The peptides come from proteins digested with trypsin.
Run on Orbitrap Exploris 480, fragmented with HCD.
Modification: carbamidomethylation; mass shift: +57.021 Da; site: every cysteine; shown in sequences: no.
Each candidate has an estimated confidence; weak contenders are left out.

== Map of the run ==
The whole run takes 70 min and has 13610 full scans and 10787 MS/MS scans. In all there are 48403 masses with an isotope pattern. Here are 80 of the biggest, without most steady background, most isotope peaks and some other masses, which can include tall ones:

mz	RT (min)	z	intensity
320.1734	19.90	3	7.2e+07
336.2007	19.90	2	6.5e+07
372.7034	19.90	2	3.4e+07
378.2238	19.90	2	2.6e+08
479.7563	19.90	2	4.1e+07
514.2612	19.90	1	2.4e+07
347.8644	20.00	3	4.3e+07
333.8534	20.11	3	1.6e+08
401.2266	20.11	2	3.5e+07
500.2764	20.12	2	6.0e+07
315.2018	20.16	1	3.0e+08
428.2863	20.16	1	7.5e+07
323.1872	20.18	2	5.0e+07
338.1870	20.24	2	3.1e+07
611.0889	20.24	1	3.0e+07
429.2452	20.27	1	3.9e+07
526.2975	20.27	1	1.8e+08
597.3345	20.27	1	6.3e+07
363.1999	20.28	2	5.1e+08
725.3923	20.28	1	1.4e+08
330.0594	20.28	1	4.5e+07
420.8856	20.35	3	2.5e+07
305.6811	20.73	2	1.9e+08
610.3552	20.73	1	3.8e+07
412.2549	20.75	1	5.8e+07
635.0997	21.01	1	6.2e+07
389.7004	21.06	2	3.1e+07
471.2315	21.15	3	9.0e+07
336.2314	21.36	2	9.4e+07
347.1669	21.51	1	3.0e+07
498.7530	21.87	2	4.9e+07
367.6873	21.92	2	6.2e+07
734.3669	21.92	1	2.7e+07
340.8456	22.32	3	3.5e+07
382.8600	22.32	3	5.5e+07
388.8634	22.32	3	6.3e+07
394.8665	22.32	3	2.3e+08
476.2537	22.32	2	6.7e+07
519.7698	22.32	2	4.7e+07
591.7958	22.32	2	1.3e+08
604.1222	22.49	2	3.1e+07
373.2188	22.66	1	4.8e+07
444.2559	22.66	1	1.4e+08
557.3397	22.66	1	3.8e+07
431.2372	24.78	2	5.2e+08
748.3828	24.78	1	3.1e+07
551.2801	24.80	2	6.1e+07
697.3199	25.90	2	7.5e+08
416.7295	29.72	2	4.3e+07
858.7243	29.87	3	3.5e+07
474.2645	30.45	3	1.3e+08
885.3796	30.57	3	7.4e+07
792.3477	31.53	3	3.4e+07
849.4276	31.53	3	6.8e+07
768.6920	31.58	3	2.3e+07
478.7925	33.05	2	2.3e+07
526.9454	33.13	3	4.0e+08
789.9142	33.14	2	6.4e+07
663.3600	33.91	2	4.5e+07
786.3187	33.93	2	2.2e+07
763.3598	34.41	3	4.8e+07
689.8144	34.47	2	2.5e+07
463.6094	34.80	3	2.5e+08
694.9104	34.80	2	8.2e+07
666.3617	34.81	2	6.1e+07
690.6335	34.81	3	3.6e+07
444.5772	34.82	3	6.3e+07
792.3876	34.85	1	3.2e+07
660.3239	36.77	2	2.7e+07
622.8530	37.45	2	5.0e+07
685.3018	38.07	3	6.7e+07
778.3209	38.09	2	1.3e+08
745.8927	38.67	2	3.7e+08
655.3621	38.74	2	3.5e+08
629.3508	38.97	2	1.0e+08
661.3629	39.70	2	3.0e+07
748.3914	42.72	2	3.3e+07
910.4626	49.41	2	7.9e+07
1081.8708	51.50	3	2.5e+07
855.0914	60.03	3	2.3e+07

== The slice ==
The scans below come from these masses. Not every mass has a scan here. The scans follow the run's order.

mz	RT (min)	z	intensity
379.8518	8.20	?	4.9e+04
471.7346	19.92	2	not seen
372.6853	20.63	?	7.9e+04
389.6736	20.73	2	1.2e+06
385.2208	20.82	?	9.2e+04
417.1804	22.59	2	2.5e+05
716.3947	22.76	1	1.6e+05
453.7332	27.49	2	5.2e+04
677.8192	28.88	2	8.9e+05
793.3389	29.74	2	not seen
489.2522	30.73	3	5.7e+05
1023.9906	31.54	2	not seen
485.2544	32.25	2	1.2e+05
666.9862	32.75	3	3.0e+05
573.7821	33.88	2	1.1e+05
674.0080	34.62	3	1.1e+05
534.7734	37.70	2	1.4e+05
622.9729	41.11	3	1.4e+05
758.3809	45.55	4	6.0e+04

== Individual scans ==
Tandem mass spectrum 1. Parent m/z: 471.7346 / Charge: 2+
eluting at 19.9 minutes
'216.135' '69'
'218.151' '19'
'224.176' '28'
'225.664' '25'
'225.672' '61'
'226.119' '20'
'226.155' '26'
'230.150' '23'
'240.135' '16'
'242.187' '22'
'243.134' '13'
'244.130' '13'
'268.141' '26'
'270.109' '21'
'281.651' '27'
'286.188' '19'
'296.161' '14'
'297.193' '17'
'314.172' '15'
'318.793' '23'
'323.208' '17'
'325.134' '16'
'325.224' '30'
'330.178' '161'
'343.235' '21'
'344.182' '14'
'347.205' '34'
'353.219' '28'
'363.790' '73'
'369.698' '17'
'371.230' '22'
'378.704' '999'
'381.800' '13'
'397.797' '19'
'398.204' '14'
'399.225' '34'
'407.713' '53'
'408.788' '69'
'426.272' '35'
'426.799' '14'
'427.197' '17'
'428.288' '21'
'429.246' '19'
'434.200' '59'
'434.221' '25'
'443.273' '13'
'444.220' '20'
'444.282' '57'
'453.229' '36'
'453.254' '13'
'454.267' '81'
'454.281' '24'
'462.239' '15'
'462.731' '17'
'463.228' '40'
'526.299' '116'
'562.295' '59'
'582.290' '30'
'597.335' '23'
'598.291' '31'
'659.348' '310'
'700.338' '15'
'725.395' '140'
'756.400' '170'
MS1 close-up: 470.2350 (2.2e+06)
Assignment: GEPPKSGDR (confidence 95%)
Fragment annotation:
m/z 216.135: int(KS)
m/z 226.155: int(PK)
m/z 281.651: y5 2+
m/z 323.208: int(PPK)
m/z 330.178: y6 2+
m/z 369.698: y7-H2O 2+
m/z 378.704: y7 2+
m/z 434.200: y4
m/z 434.221: y8-H2O 2+
m/z 462.731: p-H2O 2+
m/z 463.228: p-NH3 2+
m/z 562.295: y5
m/z 582.290: int(PPKSGD)
m/z 659.348: y6
m/z 756.400: y7

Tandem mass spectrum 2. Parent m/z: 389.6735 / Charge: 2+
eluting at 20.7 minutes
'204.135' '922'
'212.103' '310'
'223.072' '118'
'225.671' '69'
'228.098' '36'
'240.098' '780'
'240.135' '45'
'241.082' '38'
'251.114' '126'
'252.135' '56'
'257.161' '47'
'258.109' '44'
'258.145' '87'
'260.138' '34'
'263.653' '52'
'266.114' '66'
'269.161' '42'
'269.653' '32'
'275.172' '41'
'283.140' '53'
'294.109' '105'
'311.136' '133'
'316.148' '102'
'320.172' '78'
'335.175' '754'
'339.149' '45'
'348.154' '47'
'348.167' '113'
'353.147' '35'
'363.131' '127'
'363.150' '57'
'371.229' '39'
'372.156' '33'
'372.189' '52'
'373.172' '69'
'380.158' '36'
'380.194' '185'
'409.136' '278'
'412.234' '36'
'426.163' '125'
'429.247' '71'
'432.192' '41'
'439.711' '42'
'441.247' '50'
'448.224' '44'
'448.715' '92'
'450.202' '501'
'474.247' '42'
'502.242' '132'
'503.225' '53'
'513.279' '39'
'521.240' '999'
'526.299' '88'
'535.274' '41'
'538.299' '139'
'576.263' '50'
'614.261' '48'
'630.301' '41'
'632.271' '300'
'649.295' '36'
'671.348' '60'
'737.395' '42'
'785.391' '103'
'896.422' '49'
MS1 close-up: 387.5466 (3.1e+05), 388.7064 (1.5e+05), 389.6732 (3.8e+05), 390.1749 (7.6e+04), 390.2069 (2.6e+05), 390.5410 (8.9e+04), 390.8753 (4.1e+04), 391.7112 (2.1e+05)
Assignment: EQADMGK (confidence 98%)
Fragment annotation:
m/z 204.135: y2
m/z 240.098: b2-H2O
m/z 241.082: b2-NH3
m/z 258.109: b2
m/z 311.136: b3-H2O
m/z 316.148: y6-H2O 2+
m/z 335.175: y3
m/z 426.163: b4-H2O
m/z 432.192: y4-H2O
m/z 450.202: y4
m/z 503.225: y5-H2O
m/z 521.240: y5
m/z 632.271: y6-NH3
m/z 649.295: y6

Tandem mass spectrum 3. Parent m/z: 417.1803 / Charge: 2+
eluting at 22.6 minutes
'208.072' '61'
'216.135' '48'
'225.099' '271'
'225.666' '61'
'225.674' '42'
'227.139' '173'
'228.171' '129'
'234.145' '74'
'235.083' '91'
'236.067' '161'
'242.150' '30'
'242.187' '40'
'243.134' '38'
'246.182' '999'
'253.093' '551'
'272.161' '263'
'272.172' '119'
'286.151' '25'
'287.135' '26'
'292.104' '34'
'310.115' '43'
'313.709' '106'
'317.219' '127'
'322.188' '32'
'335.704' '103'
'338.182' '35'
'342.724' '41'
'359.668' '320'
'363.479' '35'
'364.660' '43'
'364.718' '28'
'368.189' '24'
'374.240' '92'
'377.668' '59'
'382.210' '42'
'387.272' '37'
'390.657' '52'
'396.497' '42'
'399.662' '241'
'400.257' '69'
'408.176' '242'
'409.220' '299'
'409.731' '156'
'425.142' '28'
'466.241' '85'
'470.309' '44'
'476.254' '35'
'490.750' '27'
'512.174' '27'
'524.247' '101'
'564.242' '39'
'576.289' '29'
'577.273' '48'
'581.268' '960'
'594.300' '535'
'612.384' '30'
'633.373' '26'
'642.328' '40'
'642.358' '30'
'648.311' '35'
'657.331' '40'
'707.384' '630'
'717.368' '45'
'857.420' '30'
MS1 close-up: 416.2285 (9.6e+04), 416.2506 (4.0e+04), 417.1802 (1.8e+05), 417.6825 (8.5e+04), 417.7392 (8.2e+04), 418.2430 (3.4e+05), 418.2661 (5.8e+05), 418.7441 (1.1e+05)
Assignment: DHGDSFR (confidence 99%)
Fragment annotation:
m/z 225.099: a2
m/z 235.083: b2-H2O
m/z 253.093: b2
m/z 292.104: b3-H2O
m/z 310.115: b3
m/z 322.188: y2
m/z 359.668: y6 2+
m/z 408.176: p-H2O 2+
m/z 409.220: y3
m/z 425.142: b4
m/z 512.174: b5
m/z 524.247: y4
m/z 564.242: y5-NH3
m/z 581.268: y5

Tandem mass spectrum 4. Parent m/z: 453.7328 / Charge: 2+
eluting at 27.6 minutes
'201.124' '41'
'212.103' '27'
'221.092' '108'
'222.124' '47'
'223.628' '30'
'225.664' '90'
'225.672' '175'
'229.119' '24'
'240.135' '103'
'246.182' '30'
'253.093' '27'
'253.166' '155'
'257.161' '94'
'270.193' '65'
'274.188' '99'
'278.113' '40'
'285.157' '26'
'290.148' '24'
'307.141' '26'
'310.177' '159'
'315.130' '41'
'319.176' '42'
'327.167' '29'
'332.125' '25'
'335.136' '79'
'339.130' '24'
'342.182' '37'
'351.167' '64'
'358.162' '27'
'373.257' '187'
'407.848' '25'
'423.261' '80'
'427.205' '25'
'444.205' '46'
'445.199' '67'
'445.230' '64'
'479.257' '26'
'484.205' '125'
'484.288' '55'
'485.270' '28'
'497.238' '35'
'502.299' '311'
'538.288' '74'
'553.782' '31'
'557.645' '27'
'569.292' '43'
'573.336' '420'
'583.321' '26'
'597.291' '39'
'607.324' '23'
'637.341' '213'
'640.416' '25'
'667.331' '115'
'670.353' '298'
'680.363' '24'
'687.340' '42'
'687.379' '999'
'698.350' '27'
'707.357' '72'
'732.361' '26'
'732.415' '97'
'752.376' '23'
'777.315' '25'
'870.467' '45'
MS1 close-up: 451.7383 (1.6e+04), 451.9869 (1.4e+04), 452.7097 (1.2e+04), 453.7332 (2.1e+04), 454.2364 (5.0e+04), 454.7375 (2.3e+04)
Assignment: (-17.03)-QKEDLYK (confidence 90%)
Fragment annotation:
m/z 222.124: b2-H2O
m/z 240.135: b2
m/z 310.177: y2
m/z 351.167: b3-H2O
m/z 423.261: y3
m/z 484.205: b4
m/z 538.288: y4
m/z 569.292: a5
m/z 597.291: b5
m/z 667.331: y5

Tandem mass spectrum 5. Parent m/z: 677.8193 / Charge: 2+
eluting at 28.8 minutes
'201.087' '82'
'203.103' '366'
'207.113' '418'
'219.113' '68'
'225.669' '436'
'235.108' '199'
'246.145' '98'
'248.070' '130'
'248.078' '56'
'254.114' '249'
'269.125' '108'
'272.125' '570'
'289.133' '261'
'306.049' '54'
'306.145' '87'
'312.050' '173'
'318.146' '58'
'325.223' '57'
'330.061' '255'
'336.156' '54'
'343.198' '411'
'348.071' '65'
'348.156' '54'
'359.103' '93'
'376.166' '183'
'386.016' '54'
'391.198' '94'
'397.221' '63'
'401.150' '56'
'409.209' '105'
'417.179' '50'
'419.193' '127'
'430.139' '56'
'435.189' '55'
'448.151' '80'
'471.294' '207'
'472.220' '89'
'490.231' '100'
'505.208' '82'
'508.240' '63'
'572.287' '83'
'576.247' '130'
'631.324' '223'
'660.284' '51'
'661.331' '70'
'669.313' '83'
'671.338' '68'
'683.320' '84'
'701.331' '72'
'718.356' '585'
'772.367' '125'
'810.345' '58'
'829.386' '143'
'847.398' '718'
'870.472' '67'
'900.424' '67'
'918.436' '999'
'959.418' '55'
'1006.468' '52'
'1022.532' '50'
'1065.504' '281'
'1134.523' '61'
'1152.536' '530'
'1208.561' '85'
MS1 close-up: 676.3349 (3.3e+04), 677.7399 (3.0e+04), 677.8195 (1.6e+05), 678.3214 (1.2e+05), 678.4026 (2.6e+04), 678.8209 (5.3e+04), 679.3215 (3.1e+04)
Assignment: TTSFAESCKPVQ (confidence 99%)
Fragment annotation:
m/z 201.087: int(AE)
m/z 203.103: b2
m/z 207.113: int(SF-CO)
m/z 219.113: int(FA)
m/z 235.108: int(SF)
m/z 246.145: y2
m/z 248.070: int(SC)
m/z 272.125: b3-H2O
m/z 289.133: int(CK)
m/z 306.145: int(SFA)
m/z 318.146: int(TSF-H2O)
m/z 325.223: int(KPV)
m/z 336.156: int(TSF)
m/z 343.198: y3
m/z 348.156: int(FAE)
m/z 376.166: int(SCK)
m/z 419.193: b4-H2O
m/z 435.189: int(SFAE)
m/z 448.151: int(AESC)
m/z 471.294: y4
m/z 490.231: b5-H2O
m/z 505.208: int(ESCK)
m/z 508.240: b5
m/z 631.324: y5
m/z 669.313: p-NH3 2+
m/z 701.331: y6-NH3
m/z 718.356: y6
m/z 829.386: y7-H2O
m/z 847.398: y7
m/z 900.424: y8-H2O
m/z 918.436: y8
m/z 1065.504: y9
m/z 1134.523: y10-H2O
m/z 1152.536: y10
m/z 1208.561: b11

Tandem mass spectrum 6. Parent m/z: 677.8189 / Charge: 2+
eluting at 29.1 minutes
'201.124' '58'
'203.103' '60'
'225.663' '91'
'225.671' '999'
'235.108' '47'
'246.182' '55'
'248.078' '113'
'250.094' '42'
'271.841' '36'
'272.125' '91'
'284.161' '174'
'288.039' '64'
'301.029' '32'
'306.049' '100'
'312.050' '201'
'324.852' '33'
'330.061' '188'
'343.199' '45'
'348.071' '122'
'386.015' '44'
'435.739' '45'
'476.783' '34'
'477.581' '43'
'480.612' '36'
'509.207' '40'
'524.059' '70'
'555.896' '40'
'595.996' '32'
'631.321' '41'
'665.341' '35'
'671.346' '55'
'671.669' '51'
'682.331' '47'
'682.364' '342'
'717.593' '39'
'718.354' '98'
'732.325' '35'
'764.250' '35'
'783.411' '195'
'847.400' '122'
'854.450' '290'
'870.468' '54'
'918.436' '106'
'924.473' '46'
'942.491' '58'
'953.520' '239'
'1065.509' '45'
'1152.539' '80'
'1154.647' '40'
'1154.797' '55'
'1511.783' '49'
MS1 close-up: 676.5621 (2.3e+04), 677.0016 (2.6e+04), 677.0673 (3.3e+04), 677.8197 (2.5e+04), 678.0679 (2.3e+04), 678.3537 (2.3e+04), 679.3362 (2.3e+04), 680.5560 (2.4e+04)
The same precursor as scan 5 and at about the same time. The peaks in common include scan 5's b2, y3, y5, y6, y7, y8, y9 and y10.
Assignment: TTSFAESCKPVQ (confidence 90%)
Fragment annotation:
m/z 203.103: b2
m/z 272.125: b3-H2O
m/z 343.199: y3
m/z 631.321: y5
m/z 718.354: y6
m/z 847.400: y7
m/z 918.436: y8
m/z 1065.509: y9
m/z 1152.539: y10

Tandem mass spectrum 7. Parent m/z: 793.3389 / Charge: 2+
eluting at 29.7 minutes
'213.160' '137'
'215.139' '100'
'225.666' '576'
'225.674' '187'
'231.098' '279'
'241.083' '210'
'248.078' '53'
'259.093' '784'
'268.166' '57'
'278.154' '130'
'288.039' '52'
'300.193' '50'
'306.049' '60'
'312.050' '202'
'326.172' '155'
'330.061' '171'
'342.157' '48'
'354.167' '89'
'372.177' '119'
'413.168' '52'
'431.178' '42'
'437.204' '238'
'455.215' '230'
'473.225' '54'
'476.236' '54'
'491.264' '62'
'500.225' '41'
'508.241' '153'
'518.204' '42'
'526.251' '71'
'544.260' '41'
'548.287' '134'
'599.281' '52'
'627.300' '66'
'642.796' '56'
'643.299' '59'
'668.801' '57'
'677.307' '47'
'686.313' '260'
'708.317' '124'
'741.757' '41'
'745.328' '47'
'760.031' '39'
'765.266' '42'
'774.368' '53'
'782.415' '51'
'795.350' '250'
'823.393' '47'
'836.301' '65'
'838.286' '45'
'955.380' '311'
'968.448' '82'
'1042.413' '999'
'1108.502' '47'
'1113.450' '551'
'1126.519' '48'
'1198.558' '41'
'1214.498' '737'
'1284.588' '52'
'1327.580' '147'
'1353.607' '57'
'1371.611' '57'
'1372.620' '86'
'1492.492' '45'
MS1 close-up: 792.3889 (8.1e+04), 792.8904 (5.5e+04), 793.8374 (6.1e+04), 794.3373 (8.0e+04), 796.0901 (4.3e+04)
Assignment: EEITASCSCGNVMK (confidence 99%)
Fragment annotation:
m/z 215.139: int(IT)
m/z 231.098: a2
m/z 241.083: b2-H2O
m/z 259.093: b2
m/z 278.154: y2
m/z 354.167: b3-H2O
m/z 372.177: b3
m/z 455.215: b4-H2O
m/z 473.225: b4
m/z 491.264: y4
m/z 526.251: b5-H2O
m/z 544.260: b5
m/z 548.287: y5
m/z 708.317: y6
m/z 795.350: y7
m/z 955.380: y8
m/z 1042.413: y9
m/z 1113.450: y10
m/z 1214.498: y11
m/z 1327.580: y12

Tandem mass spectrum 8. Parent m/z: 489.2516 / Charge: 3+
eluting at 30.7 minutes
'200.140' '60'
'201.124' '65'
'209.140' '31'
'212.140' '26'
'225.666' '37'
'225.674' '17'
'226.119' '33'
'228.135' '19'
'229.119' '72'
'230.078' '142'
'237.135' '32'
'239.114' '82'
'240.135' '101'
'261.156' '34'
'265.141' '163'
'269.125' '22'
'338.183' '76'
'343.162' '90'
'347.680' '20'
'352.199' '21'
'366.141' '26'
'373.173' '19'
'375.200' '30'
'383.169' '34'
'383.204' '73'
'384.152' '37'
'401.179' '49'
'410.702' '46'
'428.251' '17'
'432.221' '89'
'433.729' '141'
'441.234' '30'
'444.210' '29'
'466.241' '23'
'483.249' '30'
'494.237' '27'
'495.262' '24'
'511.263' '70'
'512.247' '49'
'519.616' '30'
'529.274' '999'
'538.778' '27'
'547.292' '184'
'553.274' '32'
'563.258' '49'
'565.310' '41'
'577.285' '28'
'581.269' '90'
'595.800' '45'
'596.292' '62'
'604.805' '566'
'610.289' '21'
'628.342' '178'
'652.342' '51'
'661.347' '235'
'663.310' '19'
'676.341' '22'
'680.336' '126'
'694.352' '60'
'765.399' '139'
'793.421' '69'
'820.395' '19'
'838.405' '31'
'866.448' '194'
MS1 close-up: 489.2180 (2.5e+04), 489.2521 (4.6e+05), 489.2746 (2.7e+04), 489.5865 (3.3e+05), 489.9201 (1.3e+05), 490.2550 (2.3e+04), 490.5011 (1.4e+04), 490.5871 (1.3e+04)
Assignment: GSLDNITHVPGGGNK (confidence 99%)
Fragment annotation:
m/z 200.140: int(NI-CO)
m/z 201.124: int(SL)
m/z 209.140: int(HV-CO)
m/z 228.135: int(NI)
m/z 229.119: int(LD)
m/z 230.078: int(DN)
m/z 237.135: int(HV)
m/z 239.114: int(TH)
m/z 240.135: b3-H2O
m/z 261.156: y2
m/z 265.141: y6 2+
m/z 269.125: int(PGGG)
m/z 338.183: int(THV)
m/z 343.162: int(LDN)
m/z 352.199: int(ITH)
m/z 373.173: b4
m/z 375.200: y4
m/z 383.169: int(PGGGN)
m/z 383.204: y8 2+
m/z 410.702: b8-H2O 2+
m/z 432.221: y5
m/z 433.729: y9 2+
m/z 441.234: y13 3+
m/z 444.210: int(DNIT)
m/z 466.241: int(NITH)
m/z 483.249: p-H2O 3+
m/z 512.247: y6-NH3
m/z 529.274: y6
m/z 538.778: y11-NH3 2+
m/z 547.292: y11 2+
m/z 595.800: y12-H2O 2+
m/z 596.292: y12-NH3 2+
m/z 604.805: y12 2+
m/z 628.342: y7
m/z 652.342: y13-H2O 2+
m/z 661.347: y13 2+
m/z 765.399: y8
m/z 820.395: b8-H2O
m/z 838.405: b8
m/z 866.448: y9

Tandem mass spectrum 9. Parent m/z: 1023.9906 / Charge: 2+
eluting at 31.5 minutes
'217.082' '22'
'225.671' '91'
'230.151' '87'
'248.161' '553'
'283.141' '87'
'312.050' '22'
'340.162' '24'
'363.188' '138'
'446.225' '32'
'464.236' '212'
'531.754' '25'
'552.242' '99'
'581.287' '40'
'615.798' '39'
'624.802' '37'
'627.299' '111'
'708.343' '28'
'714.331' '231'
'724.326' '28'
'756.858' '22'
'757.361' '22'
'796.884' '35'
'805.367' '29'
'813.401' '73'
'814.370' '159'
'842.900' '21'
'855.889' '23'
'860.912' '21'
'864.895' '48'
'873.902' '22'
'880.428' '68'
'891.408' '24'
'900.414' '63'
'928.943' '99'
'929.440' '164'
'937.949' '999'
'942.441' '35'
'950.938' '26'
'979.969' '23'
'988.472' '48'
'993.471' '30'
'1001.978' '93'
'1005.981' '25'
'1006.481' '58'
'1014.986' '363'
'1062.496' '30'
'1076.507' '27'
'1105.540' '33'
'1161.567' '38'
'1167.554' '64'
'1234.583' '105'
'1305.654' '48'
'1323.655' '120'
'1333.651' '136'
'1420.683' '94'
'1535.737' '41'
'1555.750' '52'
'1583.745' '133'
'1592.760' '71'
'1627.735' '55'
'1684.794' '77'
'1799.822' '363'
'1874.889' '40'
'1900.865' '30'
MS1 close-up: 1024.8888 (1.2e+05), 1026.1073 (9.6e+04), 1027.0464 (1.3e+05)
Assignment: ATPGQGPDRPQEVSYTDTK (confidence 99%)
Fragment annotation:
m/z 217.082: int(TD)
m/z 230.151: y2-H2O
m/z 248.161: y2
m/z 283.141: int(PGQ)
m/z 340.162: int(PGQG)
m/z 363.188: y3
m/z 446.225: y4-H2O
m/z 464.236: y4
m/z 552.242: int(PGQGPD)
m/z 627.299: y5
m/z 714.331: y6
m/z 724.326: b8
m/z 796.884: y14 2+
m/z 813.401: y7
m/z 842.900: b16 2+
m/z 860.912: y15 2+
m/z 880.428: b9
m/z 891.408: b17-H2O 2+
m/z 900.414: b17 2+
m/z 928.943: y17-H2O 2+
m/z 929.440: y17-NH3 2+
m/z 937.949: y17 2+
m/z 942.441: y8
m/z 950.938: b18 2+
m/z 988.472: y18 2+
m/z 1014.986: p-H2O 2+
m/z 1105.540: b11
m/z 1167.554: y10
m/z 1234.583: b12
m/z 1305.654: y11-H2O
m/z 1323.655: y11
m/z 1333.651: b13
m/z 1420.683: b14
m/z 1535.737: y13
m/z 1555.750: a15
m/z 1583.745: b15
m/z 1592.760: y14
m/z 1684.794: b16
m/z 1799.822: b17
m/z 1874.889: y17
m/z 1900.865: b18

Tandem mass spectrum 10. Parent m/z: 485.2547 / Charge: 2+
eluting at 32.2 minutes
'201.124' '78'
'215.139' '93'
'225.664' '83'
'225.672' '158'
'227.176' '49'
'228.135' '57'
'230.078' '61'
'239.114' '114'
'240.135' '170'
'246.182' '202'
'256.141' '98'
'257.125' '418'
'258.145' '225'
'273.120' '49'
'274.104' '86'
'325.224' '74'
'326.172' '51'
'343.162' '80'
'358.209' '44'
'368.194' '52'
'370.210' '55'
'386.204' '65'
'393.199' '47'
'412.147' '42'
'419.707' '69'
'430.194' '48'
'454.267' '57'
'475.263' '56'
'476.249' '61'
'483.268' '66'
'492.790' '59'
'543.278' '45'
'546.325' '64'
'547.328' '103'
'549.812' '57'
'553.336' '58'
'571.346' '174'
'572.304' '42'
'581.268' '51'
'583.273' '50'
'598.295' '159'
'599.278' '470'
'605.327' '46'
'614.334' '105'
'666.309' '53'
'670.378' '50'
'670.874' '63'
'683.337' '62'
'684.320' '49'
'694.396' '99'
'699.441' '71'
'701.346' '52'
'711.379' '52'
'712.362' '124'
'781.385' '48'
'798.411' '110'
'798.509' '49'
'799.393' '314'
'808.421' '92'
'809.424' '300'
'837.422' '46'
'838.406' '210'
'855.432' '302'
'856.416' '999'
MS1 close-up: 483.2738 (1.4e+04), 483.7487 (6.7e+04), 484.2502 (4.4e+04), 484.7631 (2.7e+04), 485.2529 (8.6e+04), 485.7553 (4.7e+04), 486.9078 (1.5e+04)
Assignment: IGSLDNITH (confidence 99%)
Fragment annotation:
m/z 201.124: int(SL)
m/z 215.139: int(IT)
m/z 228.135: int(NI)
m/z 230.078: int(DN)
m/z 239.114: y2-H2O
m/z 240.135: b3-H2O
m/z 257.125: y2
m/z 258.145: b3
m/z 343.162: int(LDN)
m/z 370.210: y3
m/z 419.707: y8-H2O 2+
m/z 430.194: int(SLDN)
m/z 476.249: p-H2O 2+
m/z 581.268: y5-H2O
m/z 583.273: b6-NH3
m/z 599.278: y5
m/z 712.362: y6
m/z 781.385: y7-H2O
m/z 799.393: y7
m/z 838.406: y8-H2O
m/z 856.416: y8

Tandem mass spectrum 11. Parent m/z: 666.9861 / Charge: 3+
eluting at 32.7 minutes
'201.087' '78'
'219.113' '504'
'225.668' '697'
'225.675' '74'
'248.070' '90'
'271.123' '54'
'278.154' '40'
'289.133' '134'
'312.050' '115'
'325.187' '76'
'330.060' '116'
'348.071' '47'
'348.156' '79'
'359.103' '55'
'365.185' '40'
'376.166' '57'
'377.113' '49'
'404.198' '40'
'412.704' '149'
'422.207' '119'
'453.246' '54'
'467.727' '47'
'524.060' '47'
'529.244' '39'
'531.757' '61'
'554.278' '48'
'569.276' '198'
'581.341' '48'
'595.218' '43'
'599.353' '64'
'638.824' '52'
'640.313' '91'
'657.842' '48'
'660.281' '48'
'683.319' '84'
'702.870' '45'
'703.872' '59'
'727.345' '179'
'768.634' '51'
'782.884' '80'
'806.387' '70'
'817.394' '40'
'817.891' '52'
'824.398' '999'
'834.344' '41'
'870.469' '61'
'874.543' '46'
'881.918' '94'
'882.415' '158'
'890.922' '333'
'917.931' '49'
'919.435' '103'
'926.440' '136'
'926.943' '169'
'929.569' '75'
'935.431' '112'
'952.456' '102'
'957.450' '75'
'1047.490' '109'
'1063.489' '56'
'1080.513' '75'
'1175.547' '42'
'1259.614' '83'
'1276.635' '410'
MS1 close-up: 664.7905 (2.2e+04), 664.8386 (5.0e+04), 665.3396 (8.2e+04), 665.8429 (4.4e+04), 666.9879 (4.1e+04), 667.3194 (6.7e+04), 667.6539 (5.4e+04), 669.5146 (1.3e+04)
Assignment: FAESCKPVQQPSAFGSMK (confidence 99%)
Fragment annotation:
m/z 201.087: int(AE)
m/z 219.113: b2
m/z 248.070: int(SC)
m/z 278.154: y2
m/z 289.133: int(CK)
m/z 325.187: int(PVQ)
m/z 348.156: b3
m/z 359.103: int(ESC-H2O)
m/z 365.185: y3
m/z 376.166: int(SCK)
m/z 377.113: int(ESC)
m/z 404.198: y4-H2O
m/z 412.704: y8 2+
m/z 422.207: y4
m/z 453.246: int(PVQQ)
m/z 467.727: y9-H2O 2+
m/z 531.757: y10-H2O 2+
m/z 569.276: y5
m/z 595.218: b5
m/z 638.824: y12 2+
m/z 640.313: y6
m/z 702.870: y13 2+
m/z 727.345: y7
m/z 782.884: y14 2+
m/z 806.387: y8-H2O
m/z 817.394: y15-H2O 2+
m/z 817.891: b15 2+
m/z 824.398: y8
m/z 881.918: y16-H2O 2+
m/z 882.415: y16-NH3 2+
m/z 890.922: y16 2+
m/z 919.435: b8
m/z 926.440: y17 2+
m/z 926.943: y17 2+ isotope
m/z 935.431: y9-NH3
m/z 952.456: y9
m/z 1047.490: b9
m/z 1063.489: y10-NH3
m/z 1080.513: y10
m/z 1175.547: b10
m/z 1259.614: y12-NH3
m/z 1276.635: y12

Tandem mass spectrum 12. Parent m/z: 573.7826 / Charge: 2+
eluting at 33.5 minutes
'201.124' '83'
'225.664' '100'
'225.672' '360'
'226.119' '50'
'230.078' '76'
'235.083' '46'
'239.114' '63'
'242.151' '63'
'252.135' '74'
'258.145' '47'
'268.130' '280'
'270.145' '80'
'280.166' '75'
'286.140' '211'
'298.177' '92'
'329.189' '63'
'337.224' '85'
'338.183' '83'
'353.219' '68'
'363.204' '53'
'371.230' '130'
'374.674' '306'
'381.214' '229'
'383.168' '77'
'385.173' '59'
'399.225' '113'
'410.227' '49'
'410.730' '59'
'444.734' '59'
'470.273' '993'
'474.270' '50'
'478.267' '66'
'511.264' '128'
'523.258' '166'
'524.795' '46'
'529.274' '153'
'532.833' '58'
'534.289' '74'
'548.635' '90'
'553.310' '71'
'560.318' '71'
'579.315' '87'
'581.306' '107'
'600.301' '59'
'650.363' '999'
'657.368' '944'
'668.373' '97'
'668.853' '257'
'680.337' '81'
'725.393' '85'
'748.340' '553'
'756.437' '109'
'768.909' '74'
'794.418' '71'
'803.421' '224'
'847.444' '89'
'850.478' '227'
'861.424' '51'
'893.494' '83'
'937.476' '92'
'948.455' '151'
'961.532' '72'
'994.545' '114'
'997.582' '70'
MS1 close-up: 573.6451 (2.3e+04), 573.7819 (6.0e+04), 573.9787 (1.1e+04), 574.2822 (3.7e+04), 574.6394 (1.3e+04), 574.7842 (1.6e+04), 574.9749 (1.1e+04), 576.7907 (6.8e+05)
Assignment: TPSLPT(+79.97)PPTR (confidence 98%)
Fragment annotation:
m/z 201.124: int(SL)
m/z 258.145: a3
m/z 268.130: b3-H2O
m/z 280.166: int(PSL-H2O)
m/z 286.140: b3
m/z 298.177: int(PSL)
m/z 371.230: a4
m/z 374.674: y6 2+
m/z 381.214: b4-H2O
m/z 399.225: b4
m/z 470.273: y4
m/z 474.270: y9-H3PO4 2+
m/z 478.267: b5-H2O
m/z 523.258: y9 2+
m/z 524.795: p-H3PO4 2+
m/z 553.310: y5-H3PO4
m/z 579.315: b6-H3PO4
m/z 650.363: y6-H3PO4
m/z 748.340: y6
m/z 850.478: y8-H3PO4
m/z 861.424: y7
m/z 948.455: y8

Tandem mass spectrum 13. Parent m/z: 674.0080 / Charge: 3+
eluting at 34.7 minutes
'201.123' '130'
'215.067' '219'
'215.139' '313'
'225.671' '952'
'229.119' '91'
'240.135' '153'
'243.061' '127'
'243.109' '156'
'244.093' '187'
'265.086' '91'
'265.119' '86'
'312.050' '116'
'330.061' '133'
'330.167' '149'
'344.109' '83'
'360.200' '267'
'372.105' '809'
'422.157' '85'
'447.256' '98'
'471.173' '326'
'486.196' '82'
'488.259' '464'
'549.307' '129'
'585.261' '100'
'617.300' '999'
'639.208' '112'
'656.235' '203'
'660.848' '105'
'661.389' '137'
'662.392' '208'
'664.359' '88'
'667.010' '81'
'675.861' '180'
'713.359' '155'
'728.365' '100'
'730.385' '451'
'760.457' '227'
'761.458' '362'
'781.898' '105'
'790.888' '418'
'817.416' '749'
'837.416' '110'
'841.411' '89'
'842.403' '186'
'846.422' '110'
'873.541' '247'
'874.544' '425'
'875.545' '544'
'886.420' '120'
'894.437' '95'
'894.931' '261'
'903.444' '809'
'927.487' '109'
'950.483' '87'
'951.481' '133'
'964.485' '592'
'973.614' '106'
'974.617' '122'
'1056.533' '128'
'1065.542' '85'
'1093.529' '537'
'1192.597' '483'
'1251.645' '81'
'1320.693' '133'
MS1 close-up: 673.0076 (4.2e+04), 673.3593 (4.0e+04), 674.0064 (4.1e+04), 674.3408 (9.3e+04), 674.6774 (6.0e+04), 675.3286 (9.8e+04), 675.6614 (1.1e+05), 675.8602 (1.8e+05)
Assignment: TLNENQKVEFSIEQGQR (confidence 99%)
Fragment annotation:
m/z 201.123: int(SI)
m/z 215.139: b2
m/z 229.119: int(VE)
m/z 243.109: int(NQ)
m/z 244.093: int(NE)
m/z 330.167: int(SIE)
m/z 360.200: y3
m/z 486.196: int(NENQ)
m/z 488.259: y4
m/z 617.300: y5
m/z 660.848: y11 2+
m/z 713.359: y6-NH3
m/z 730.385: y6
m/z 781.898: y13 2+
m/z 817.416: y7
m/z 837.416: y14-H2O 2+
m/z 846.422: y14 2+
m/z 894.437: y15-H2O 2+
m/z 894.931: y15-NH3 2+
m/z 903.444: y15 2+
m/z 927.487: b8
m/z 951.481: y16-NH3 2+
m/z 964.485: y8
m/z 1056.533: b9
m/z 1093.529: y9
m/z 1192.597: y10
m/z 1320.693: y11

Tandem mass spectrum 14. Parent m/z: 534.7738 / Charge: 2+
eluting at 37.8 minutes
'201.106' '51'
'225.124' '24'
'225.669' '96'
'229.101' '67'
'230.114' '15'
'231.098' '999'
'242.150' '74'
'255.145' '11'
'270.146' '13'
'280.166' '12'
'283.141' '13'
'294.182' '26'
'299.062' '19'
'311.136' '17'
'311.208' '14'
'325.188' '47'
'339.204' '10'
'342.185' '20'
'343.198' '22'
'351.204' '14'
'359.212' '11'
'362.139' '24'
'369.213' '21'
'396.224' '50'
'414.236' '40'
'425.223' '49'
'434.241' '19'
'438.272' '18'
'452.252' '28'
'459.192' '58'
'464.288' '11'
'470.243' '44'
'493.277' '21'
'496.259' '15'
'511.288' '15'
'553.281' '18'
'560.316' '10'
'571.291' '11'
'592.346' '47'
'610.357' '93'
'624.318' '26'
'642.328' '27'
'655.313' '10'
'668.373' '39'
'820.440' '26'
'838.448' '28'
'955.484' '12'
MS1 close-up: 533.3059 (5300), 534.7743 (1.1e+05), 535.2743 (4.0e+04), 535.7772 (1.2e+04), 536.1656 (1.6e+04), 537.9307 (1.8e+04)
Assignment: LQTAPVPMPD (confidence 99%)
Fragment annotation:
m/z 201.106: int(PM-CO)
m/z 225.124: b2-NH3
m/z 229.101: int(PM)
m/z 230.114: int(QT)
m/z 231.098: y2
m/z 242.150: b2
m/z 270.146: int(TAP)
m/z 294.182: int(PVP)
m/z 325.188: b3-H2O
m/z 343.198: b3
m/z 362.139: y3
m/z 369.213: int(TAPV)
m/z 396.224: b4-H2O
m/z 414.236: b4
m/z 425.223: int(PVPM)
m/z 459.192: y4
m/z 493.277: b5-H2O
m/z 511.288: b5
m/z 592.346: b6-H2O
m/z 610.357: b6
m/z 655.313: y6
m/z 820.440: b8-H2O
m/z 838.448: b8

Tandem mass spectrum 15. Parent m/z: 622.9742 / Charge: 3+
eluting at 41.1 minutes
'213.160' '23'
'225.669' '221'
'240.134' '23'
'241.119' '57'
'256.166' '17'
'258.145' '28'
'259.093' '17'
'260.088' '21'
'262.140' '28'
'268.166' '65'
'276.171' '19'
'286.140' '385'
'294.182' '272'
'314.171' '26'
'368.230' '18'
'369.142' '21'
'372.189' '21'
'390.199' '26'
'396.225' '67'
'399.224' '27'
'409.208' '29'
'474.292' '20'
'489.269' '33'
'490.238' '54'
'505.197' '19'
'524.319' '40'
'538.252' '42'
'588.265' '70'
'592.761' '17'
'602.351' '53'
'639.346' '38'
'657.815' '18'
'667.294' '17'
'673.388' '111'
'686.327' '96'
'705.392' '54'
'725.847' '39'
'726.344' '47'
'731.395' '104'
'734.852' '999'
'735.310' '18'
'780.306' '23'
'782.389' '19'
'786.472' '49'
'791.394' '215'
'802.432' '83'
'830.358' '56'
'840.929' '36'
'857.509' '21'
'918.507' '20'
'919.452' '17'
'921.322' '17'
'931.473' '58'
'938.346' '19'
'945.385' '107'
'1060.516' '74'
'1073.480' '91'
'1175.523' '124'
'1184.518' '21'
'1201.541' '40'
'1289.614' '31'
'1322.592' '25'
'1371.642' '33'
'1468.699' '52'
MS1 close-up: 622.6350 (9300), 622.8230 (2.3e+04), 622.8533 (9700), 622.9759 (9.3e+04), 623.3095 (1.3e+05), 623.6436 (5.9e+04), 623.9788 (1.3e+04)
Assignment: DAVIPGLQKDYEEDFK (confidence 50%); or DAVIPGIQKDYEEDFK (confidence 50%)
Fragment annotation, assuming the first:
m/z 213.160: int(VI)
m/z 258.145: a3
m/z 259.093: int(EE)
m/z 268.166: int(IPG)
m/z 276.171: y2-H2O
m/z 286.140: b3
m/z 294.182: y2
m/z 372.189: int(QKD)
m/z 396.225: int(PGLQ)
m/z 399.224: b4
m/z 409.208: y3
m/z 524.319: int(PGLQK)
m/z 538.252: y4
m/z 592.761: y9-NH3 2+
m/z 639.346: int(PGLQKD)
m/z 657.815: y10 2+
m/z 667.294: y5
m/z 686.327: y11 2+
m/z 725.847: y12-H2O 2+
m/z 726.344: y12-NH3 2+
m/z 734.852: y12 2+
m/z 782.389: y13-H2O 2+
m/z 791.394: y13 2+
m/z 830.358: y6
m/z 840.929: y14 2+
m/z 945.385: y7
m/z 1073.480: y8
m/z 1184.518: y9-NH3
m/z 1201.541: y9
m/z 1371.642: y11
m/z 1468.699: y12

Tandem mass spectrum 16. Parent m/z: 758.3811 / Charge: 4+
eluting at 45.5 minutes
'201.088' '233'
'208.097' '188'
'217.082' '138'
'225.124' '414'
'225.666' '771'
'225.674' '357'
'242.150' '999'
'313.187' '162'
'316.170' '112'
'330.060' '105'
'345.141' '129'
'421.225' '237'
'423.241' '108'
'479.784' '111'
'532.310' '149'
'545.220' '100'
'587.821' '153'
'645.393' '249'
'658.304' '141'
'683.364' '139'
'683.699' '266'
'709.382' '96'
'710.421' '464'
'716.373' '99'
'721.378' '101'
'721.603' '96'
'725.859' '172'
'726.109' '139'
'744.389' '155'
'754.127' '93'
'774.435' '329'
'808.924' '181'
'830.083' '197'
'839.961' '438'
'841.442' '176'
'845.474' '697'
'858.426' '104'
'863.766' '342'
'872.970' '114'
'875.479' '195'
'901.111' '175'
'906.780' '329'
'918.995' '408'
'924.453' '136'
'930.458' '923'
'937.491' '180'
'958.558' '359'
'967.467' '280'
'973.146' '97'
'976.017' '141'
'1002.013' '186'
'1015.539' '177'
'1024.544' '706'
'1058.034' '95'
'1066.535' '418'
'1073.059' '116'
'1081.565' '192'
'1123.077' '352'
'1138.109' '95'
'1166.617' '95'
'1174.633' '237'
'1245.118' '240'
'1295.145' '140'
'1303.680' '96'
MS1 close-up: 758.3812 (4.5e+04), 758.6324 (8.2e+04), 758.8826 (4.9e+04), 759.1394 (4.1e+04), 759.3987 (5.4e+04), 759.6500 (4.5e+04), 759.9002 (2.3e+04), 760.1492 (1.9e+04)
Assignment: LQAETDQLEEEKAELESEIAELQKEK (confidence 99%)
Fragment annotation:
m/z 201.088: int(AE)
m/z 217.082: int(TD)
m/z 225.124: b2-NH3
m/z 242.150: b2
m/z 313.187: b3
m/z 345.141: int(TDQ)
m/z 423.241: y7 2+
m/z 479.784: y8 2+
m/z 532.310: y4
m/z 587.821: y10 2+
m/z 645.393: y5
m/z 658.304: b6
m/z 754.127: p-NH3 4+
m/z 774.435: y6
m/z 808.924: y14 2+
m/z 830.083: y21 3+
m/z 845.474: y7
m/z 863.766: y22 3+
m/z 872.970: y15 2+
m/z 906.780: y23 3+
m/z 930.458: y24 3+
m/z 937.491: y16 2+
m/z 958.558: y8
m/z 973.146: y25 3+
m/z 1002.013: y17 2+
m/z 1066.535: y18 2+
m/z 1123.077: y19 2+
m/z 1174.633: y10
m/z 1295.145: y22 2+
m/z 1303.680: y11

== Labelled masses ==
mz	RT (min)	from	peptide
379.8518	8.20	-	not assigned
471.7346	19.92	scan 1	GEPPKSGDR
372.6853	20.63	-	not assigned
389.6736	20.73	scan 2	EQADMGK
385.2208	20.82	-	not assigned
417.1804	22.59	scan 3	DHGDSFR
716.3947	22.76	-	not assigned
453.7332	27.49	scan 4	(-17.03)-QKEDLYK
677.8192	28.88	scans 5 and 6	TTSFAESCKPVQ
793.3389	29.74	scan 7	EEITASCSCGNVMK
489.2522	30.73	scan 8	GSLDNITHVPGGGNK
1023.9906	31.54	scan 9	ATPGQGPDRPQEVSYTDTK
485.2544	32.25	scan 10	IGSLDNITH
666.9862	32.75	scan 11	FAESCKPVQQPSAFGSMK
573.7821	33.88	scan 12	TPSLPT(+79.97)PPTR
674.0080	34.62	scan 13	TLNENQKVEFSIEQGQR
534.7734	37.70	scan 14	LQTAPVPMPD
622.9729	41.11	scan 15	DAVIPGLQKDYEEDFK (I or L uncertain)
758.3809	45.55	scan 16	LQAETDQLEEEKAELESEIAELQKEK